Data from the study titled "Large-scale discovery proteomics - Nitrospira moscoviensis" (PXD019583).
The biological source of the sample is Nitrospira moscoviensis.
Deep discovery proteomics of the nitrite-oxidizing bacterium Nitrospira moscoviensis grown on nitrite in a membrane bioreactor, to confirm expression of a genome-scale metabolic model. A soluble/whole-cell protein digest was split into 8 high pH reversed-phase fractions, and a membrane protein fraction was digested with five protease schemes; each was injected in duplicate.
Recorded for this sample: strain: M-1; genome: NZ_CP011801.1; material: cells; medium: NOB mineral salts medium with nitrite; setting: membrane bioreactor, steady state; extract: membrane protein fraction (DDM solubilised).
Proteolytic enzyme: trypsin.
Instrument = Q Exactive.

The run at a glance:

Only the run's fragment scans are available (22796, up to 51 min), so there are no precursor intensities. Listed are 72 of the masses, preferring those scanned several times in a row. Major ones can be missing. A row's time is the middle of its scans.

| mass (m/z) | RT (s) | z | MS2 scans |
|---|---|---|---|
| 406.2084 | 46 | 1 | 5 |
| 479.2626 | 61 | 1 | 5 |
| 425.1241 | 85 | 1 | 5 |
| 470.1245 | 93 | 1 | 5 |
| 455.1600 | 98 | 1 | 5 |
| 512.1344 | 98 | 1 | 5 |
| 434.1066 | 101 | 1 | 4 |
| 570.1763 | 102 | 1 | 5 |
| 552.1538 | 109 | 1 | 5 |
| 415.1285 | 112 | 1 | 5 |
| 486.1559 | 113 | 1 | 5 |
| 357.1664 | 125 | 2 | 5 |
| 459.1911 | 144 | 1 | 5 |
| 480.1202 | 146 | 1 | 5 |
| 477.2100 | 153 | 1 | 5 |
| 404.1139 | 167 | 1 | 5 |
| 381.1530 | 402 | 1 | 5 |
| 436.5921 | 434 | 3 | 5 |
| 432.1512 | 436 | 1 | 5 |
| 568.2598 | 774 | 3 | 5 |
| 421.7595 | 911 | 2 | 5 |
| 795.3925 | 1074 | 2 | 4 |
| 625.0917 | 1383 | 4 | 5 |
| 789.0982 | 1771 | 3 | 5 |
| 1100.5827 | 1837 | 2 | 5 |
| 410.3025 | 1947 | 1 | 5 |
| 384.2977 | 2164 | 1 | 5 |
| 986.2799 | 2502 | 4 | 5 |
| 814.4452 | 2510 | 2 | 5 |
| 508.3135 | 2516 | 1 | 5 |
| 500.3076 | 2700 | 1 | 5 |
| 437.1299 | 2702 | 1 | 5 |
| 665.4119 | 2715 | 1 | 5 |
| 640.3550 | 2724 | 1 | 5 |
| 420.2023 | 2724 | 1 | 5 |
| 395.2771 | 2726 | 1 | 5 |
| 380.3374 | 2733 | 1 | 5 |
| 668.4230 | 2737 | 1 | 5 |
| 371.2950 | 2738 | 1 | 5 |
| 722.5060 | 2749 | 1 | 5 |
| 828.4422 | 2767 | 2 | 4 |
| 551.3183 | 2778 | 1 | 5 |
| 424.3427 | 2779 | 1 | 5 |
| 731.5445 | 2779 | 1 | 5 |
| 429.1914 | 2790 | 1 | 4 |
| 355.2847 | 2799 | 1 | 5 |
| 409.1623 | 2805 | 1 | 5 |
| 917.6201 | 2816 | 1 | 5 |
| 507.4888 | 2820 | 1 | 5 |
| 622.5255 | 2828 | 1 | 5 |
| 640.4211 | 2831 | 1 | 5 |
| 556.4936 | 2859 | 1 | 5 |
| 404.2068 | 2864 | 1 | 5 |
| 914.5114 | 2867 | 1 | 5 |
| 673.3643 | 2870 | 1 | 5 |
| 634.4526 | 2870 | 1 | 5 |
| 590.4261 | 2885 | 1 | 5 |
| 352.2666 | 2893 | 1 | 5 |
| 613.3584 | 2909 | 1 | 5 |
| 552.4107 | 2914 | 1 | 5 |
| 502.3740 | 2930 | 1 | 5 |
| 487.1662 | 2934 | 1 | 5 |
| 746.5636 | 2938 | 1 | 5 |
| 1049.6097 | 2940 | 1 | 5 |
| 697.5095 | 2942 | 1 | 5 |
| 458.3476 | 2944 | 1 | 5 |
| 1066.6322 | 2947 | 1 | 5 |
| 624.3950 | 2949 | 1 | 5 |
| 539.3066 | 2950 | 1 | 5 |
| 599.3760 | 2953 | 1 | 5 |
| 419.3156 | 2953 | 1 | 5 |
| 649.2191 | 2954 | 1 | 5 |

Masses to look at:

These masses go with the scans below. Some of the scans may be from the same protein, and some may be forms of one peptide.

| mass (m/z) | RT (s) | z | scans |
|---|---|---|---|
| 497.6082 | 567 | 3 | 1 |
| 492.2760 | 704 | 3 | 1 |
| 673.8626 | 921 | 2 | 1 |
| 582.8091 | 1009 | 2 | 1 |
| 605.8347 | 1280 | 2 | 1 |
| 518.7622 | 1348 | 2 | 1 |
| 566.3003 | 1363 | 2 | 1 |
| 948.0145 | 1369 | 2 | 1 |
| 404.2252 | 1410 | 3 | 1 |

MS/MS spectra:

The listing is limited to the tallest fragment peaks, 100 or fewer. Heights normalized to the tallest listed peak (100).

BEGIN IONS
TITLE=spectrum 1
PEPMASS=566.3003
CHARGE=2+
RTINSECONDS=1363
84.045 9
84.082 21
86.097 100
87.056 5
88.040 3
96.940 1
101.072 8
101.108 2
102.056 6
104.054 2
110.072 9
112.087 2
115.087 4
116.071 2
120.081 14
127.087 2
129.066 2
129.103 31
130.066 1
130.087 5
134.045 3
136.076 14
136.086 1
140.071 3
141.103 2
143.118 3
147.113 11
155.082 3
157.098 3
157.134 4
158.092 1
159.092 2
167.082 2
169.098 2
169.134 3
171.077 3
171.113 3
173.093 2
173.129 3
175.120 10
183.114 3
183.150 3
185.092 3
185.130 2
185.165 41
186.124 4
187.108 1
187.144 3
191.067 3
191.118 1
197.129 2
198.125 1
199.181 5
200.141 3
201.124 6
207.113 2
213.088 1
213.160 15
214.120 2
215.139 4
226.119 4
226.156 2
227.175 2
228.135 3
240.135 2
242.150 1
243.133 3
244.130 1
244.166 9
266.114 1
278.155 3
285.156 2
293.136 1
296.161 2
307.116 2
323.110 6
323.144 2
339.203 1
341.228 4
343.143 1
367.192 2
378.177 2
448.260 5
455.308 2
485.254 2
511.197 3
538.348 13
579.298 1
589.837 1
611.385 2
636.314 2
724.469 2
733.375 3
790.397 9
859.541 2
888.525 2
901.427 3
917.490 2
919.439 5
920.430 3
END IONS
Ion assignments:
m/z 86.097: immonium L/I
m/z 185.165: a2
m/z 129.103: y1-H2O
m/z 84.082: immonium K-NH3
m/z 213.160: b2
m/z 147.113: y1
m/z 84.045: immonium E-H2O
m/z 790.397: y8
m/z 102.056: immonium E
m/z 130.087: y1-NH3
m/z 919.439: y9
m/z 448.260: y4
m/z 278.155: y2
m/z 733.375: y7
m/z 901.427: y9-H2O
m/z 104.054: immonium M
m/z 367.192: y7++
m/z 101.108: immonium K
m/z 579.298: y5
m/z 343.143: int. GPGM
Proposed peptide: VLEGPGMGLMK, confident
From: ATP-citrate lyase, beta subunit (aclB, A0A0K2G827)

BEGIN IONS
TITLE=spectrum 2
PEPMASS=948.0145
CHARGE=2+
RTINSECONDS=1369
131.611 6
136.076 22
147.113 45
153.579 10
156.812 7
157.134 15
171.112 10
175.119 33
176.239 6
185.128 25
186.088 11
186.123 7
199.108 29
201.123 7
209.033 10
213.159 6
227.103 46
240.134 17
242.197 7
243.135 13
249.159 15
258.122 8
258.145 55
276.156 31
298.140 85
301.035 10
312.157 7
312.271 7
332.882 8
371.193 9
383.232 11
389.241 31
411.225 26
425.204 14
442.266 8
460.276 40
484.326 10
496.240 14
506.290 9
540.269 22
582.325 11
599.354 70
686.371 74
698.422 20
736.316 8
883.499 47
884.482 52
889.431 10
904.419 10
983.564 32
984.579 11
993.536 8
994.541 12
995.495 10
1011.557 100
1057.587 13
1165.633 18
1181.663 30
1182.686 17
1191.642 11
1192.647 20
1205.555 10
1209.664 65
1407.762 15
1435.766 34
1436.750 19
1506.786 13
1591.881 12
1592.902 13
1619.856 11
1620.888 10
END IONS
Ion assignments:
m/z 1011.557: b9
m/z 298.140: int. PEA
m/z 686.371: y6
m/z 599.354: b5
m/z 1209.664: b11
m/z 258.145: y2-H2O
m/z 884.482: y8
m/z 883.499: b8
m/z 227.103: int. PE
m/z 147.113: y1
m/z 460.276: y4
m/z 1435.766: b13
m/z 983.564: a9
m/z 389.241: y3
m/z 276.156: y2
m/z 1181.663: a11
m/z 199.108: int. PT
m/z 411.225: int. PEAL
m/z 185.128: int. AL
m/z 540.269: int. PEALE
m/z 1192.647: b11-NH3
m/z 698.422: b6
m/z 157.134: int. AL-CO
m/z 1407.762: a13
m/z 496.240: int. PTPEA
m/z 425.204: int. PTPE
m/z 1506.786: b14
m/z 243.135: int. LE
m/z 994.541: b9-NH3
m/z 1591.881: a15
m/z 582.325: b5-NH3
m/z 1619.856: b15
m/z 186.088: int. GQ
m/z 1191.642: b11-H2O
m/z 995.495: y9-NH3
m/z 171.112: int. PT-CO
m/z 484.326: b4
m/z 506.290: b9++
m/z 442.266: y4-H2O
m/z 993.536: b9-H2O
m/z 242.197: a2
Proposed peptide: RLTLDVGQQPTPEALEK, confident
From: ATP-citrate lyase, beta subunit (aclB, A0A0K2G827)

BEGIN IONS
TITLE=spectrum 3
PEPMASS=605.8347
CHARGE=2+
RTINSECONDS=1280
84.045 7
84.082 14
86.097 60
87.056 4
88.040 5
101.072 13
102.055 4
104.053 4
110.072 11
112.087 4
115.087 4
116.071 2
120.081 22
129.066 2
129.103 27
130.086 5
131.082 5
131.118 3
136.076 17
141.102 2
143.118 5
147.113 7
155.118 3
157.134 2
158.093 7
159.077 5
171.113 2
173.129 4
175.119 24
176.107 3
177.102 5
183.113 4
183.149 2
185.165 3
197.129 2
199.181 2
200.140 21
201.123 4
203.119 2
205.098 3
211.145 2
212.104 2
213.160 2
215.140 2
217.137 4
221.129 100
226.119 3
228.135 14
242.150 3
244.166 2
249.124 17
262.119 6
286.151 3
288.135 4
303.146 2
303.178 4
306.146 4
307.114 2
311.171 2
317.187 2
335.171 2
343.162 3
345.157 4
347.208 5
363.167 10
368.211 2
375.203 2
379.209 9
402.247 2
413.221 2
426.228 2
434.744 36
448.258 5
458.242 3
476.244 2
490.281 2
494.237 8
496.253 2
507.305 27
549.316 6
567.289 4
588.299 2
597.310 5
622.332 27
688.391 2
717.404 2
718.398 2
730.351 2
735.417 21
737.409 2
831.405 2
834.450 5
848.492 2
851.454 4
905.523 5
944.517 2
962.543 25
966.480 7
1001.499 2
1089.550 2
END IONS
Ion assignments:
m/z 221.129: a2
m/z 86.097: immonium L/I
m/z 507.305: y4
m/z 129.103: y1-H2O
m/z 622.332: y5
m/z 962.543: y9
m/z 120.081: immonium F
m/z 735.417: y6
m/z 249.124: b2
m/z 84.082: immonium K-NH3
m/z 228.135: int. GGI
m/z 363.167: b4
m/z 147.113: y1
m/z 262.119: int. FGG
m/z 130.086: y1-NH3
m/z 905.523: y8
m/z 143.118: int. GI-CO
m/z 177.102: int. FG-CO
m/z 112.087: immonium R-NH3
m/z 345.157: b4-H2O
m/z 288.135: b3-H2O
m/z 306.146: b3
m/z 458.242: b5-H2O
m/z 205.098: int. FG
m/z 171.113: int. GI
m/z 375.203: int. FGGI
m/z 848.492: y7
m/z 490.281: y4-NH3
m/z 368.211: y6++
m/z 335.171: a4
Proposed peptide: TFGGIIN(+0.98)GFRK, confident
From: ATP-citrate lyase, beta subunit (aclB, A0A0K2G827)

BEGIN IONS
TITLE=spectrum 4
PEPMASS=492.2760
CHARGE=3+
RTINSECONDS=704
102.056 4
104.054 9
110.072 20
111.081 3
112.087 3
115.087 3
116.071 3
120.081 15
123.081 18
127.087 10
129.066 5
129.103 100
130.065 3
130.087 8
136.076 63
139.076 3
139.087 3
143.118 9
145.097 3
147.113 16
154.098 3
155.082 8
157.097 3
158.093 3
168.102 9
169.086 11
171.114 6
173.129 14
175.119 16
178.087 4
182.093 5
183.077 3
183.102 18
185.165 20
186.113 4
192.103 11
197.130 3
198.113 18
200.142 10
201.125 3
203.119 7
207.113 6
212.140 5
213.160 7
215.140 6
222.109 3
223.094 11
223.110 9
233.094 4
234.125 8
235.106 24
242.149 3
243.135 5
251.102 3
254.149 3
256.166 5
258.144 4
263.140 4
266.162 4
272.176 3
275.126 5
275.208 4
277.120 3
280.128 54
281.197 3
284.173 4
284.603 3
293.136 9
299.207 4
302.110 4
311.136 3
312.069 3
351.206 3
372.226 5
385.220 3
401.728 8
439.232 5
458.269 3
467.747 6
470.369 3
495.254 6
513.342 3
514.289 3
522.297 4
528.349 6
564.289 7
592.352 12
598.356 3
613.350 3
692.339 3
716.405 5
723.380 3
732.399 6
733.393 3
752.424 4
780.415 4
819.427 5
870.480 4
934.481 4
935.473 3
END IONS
Ion assignments:
m/z 129.103: y1-H2O
m/z 147.113: y1
m/z 592.352: y5
m/z 200.142: b2
m/z 104.054: immonium M
m/z 130.087: y1-NH3
m/z 528.349: y5-CH4SO
m/z 467.747: y9++
m/z 439.232: y8++
m/z 102.056: immonium E
m/z 275.208: y2
m/z 934.481: y9
m/z 780.415: y7
m/z 752.424: b8
m/z 299.207: b3
m/z 598.356: b6
m/z 723.380: y6
m/z 281.197: b3-H2O
Proposed peptide: AKVLEGPGMGLM(+15.99)KK, probable
From: ATP-citrate lyase, beta subunit (aclB, A0A0K2G827)

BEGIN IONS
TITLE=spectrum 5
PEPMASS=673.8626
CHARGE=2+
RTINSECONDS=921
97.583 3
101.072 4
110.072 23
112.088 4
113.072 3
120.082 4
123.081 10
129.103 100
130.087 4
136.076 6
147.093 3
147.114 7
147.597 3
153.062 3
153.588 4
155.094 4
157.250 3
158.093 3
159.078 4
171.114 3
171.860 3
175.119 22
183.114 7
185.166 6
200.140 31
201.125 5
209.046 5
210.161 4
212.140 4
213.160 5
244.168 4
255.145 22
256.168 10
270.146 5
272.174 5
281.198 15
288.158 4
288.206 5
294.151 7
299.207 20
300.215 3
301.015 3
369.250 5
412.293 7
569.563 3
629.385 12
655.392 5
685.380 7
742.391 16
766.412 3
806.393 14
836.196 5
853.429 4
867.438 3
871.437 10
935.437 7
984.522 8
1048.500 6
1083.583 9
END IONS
Against scan 4, the neutral mass is about 128.10 Da lighter. Recurring here: scan 4's b2, b3 and y1. Moved by the same mass: scan 4's y9 to 806.393 (y8 here).
Ion assignments:
m/z 129.103: y1-H2O
m/z 200.140: b2
m/z 299.207: b3
m/z 742.391: y8-CH4SO
m/z 281.198: b3-H2O
m/z 806.393: y8
m/z 871.437: y9-CH4SO
m/z 984.522: y10-CH4SO
m/z 147.114: y1
m/z 183.114: b2-NH3
m/z 294.151: y2
m/z 935.437: y9
m/z 412.293: b4
m/z 130.087: y1-NH3
Proposed peptide: AKVLEGPGMGLM(+15.99)K, probable or AKVLEGPGM(+15.99)GLMK, unlikely
Too few site-determining ions to place the modification firmly.
From: ATP-citrate lyase, beta subunit (aclB, A0A0K2G827)

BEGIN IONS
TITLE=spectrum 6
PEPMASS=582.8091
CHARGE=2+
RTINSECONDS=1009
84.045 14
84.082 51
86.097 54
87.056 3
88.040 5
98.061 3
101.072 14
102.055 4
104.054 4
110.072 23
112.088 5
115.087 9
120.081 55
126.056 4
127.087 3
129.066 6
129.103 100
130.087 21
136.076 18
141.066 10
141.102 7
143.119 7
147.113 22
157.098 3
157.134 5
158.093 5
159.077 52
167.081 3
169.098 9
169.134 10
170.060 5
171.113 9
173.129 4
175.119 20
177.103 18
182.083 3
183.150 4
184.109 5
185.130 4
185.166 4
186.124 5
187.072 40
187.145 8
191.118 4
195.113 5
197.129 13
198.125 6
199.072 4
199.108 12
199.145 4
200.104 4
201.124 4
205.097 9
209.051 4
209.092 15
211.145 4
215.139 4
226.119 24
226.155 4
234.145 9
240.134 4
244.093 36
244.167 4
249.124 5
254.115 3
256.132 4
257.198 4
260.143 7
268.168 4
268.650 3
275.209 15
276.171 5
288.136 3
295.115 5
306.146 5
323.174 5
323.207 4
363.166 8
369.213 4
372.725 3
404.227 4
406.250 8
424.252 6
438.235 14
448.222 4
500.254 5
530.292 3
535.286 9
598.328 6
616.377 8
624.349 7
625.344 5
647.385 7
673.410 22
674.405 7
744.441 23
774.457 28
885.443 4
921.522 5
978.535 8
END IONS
Ion assignments:
m/z 129.103: y1-H2O
m/z 120.081: immonium F
m/z 86.097: immonium L/I
m/z 159.077: a2
m/z 84.082: immonium K-NH3
m/z 187.072: b2
m/z 244.093: b3
m/z 774.457: y7
m/z 673.410: y6
m/z 147.113: y1
m/z 130.087: y1-NH3
m/z 275.209: y2
m/z 363.166: int. GFTG
m/z 406.250: y3
m/z 306.146: int. GFT
m/z 921.522: y8
m/z 88.040: a1
m/z 369.213: int. TGPL
m/z 104.054: immonium M
m/z 268.168: int. GPL
m/z 257.198: y2-H2O
m/z 256.132: int. TGP
m/z 288.136: int. GFT-H2O
Proposed peptide: DAGFTGPLMKK, confident
From: ATP-citrate lyase, beta subunit (aclB, A0A0K2G827)
Likely also present: TPAPAPPPSSVPPQFKK (3+), giving b2 199.108, b5 438.235, b6 535.286, y5 647.385, y6 744.441

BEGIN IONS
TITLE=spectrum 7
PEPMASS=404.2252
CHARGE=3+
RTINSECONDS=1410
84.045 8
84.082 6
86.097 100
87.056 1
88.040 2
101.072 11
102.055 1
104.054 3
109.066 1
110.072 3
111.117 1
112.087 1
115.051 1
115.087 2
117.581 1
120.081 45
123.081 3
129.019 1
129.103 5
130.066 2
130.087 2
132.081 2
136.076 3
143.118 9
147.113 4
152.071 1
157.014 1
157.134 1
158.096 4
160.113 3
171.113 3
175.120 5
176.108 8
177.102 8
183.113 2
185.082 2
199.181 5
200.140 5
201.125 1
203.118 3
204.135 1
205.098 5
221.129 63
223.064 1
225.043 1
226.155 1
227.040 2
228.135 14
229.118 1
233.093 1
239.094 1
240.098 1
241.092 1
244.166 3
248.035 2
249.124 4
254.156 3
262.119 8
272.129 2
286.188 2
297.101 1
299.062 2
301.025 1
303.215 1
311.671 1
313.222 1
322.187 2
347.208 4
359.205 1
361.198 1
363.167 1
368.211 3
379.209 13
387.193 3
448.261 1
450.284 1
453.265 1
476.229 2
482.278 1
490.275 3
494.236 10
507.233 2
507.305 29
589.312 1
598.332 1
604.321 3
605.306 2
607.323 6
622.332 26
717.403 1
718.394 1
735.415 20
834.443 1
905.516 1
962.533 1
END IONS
The same neutral mass as scan 3, at another charge, but 2 min later. The peaks in common include scan 3's b2, b4, y1, y4, y5, y6, y6++ and y8.
Ion assignments:
m/z 86.097: immonium L/I
m/z 221.129: a2
m/z 120.081: immonium F
m/z 507.305: y4
m/z 622.332: y5
m/z 735.415: y6
m/z 228.135: int. GGI
m/z 143.118: int. GI-CO
m/z 262.119: int. FGG
m/z 177.102: int. FG-CO
m/z 84.082: immonium K-NH3
m/z 205.098: int. FG
m/z 129.103: y1-H2O
m/z 249.124: b2
m/z 147.113: y1
m/z 490.275: y4-NH3
m/z 254.156: y4++
m/z 171.113: int. GI
m/z 368.211: y6++
m/z 476.229: int. N(+0.98)GFR
m/z 286.188: y2-NH3
m/z 130.087: y1-NH3
m/z 605.306: y5-NH3
m/z 363.167: b4
m/z 718.394: y6-NH3
m/z 361.198: int. GFR
m/z 303.215: y2
m/z 112.087: immonium R-NH3
m/z 229.118: int. IN(+0.98)
m/z 115.051: int. GG
m/z 905.516: y8
m/z 311.671: y5++
m/z 87.056: int. GG-CO
m/z 450.284: y3
m/z 201.125: int. IN(+0.98)-CO
m/z 453.265: y8++
Proposed peptide: TFGGIIN(+0.98)GFRK, confident
From: ATP-citrate lyase, beta subunit (aclB, A0A0K2G827)

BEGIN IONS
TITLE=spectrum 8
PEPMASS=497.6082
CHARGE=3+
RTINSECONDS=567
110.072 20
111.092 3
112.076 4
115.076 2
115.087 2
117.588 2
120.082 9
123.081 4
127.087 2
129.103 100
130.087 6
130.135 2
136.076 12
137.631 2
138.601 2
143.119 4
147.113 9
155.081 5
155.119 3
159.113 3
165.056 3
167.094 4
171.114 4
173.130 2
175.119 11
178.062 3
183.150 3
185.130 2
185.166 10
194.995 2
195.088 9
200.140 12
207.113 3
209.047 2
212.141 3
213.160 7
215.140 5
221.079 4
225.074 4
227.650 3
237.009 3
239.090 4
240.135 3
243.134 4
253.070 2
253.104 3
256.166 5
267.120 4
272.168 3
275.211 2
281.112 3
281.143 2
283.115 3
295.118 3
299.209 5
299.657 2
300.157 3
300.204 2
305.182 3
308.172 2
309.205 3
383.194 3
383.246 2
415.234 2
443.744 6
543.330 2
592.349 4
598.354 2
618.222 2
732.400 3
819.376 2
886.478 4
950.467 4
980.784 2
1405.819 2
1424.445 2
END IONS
Relative to scan 4, the neutral mass is about 16.00 Da heavier. The peaks in common include scan 4's b2, b3, b6, y1, y2 and y5. Shifted by that mass: scan 4's y9 to 950.467.
Ion assignments:
m/z 129.103: y1-H2O
m/z 200.140: b2
m/z 147.113: y1
m/z 130.087: y1-NH3
m/z 299.209: b3
m/z 592.349: y5
m/z 886.478: y9-CH4SO
m/z 950.467: y9
m/z 275.211: y2
m/z 598.354: b6
Proposed peptide: AKVLEGPGM(+15.99)GLM(+15.99)KK, probable
From: ATP-citrate lyase, beta subunit (aclB, A0A0K2G827)

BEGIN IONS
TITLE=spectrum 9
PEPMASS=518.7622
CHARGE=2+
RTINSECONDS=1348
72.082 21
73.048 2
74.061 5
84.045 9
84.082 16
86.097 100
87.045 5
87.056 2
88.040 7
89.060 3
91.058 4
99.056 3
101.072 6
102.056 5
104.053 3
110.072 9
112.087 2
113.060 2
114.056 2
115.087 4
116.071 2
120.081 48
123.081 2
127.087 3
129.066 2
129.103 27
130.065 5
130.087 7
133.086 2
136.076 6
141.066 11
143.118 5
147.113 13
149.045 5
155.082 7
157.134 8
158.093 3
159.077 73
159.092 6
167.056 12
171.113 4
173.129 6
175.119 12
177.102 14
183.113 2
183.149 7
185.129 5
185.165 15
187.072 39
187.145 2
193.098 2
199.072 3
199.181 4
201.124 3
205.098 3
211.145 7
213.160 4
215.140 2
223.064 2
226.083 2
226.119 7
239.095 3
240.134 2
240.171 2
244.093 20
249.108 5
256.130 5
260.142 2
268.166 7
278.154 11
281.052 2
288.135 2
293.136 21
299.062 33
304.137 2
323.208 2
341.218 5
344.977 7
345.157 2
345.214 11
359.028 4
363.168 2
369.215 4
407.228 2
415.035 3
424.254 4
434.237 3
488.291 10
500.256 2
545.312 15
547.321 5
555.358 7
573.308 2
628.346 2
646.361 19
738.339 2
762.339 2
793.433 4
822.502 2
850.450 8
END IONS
Against scan 6, the neutral mass is about 128.09 Da lighter. Shared peaks include scan 6's b2, b3 and y1. Shifted by that mass: scan 6's y3 to 278.154 (y2 here), y6 to 545.312 (y5 here), y7 to 646.361 (y6 here), y8 to 793.433 (y7 here).
Ion assignments:
m/z 86.097: immonium L/I
m/z 159.077: a2
m/z 120.081: immonium F
m/z 187.072: b2
m/z 129.103: y1-H2O
m/z 244.093: b3
m/z 646.361: y6
m/z 84.082: immonium K-NH3
m/z 545.312: y5
m/z 177.102: int. GF-CO
m/z 147.113: y1
m/z 278.154: y2
m/z 488.291: y4
m/z 850.450: y8
m/z 155.082: int. GP
m/z 183.149: int. PL-CO
m/z 130.087: y1-NH3
m/z 211.145: int. PL
m/z 268.166: int. GPL
m/z 88.040: a1
m/z 101.072: int. AG-CO
m/z 256.130: int. TGP
m/z 74.061: immonium T
m/z 369.215: int. TGPL
m/z 793.433: y7
m/z 127.087: int. GP-CO
m/z 104.053: immonium M
m/z 205.098: int. GF
m/z 363.168: int. GFTG
m/z 129.066: int. AG
m/z 226.083: b3-H2O
m/z 628.346: y6-H2O
m/z 260.142: y2-H2O
Proposed peptide: DAGFTGPLMK, confident
From: ATP-citrate lyase, beta subunit (aclB, A0A0K2G827)

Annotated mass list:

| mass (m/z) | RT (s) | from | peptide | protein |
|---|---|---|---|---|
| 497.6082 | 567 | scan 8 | AKVLEGPGM(+15.99)GLM(+15.99)KK | aclB |
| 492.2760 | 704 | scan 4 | AKVLEGPGMGLM(+15.99)KK | aclB |
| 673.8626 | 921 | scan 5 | AKVLEGPGMGLM(+15.99)K (site uncertain) | aclB |
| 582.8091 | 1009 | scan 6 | DAGFTGPLMKK | aclB |
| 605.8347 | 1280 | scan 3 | TFGGIIN(+0.98)GFRK | aclB |
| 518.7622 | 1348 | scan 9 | DAGFTGPLMK | aclB |
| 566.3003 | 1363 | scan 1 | VLEGPGMGLMK | aclB |
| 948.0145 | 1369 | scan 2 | RLTLDVGQQPTPEALEK | aclB |
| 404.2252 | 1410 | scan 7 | TFGGIIN(+0.98)GFRK | aclB |

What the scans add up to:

- Scans 1, 2, 3, 4, 5, 6, 7, 8 and 9: 7 peptides of ATP-citrate lyase, beta subunit (aclB, A0A0K2G827). These scans cover residues 2-15, 137-153, 157-167 and 331-341 of its 398 residues.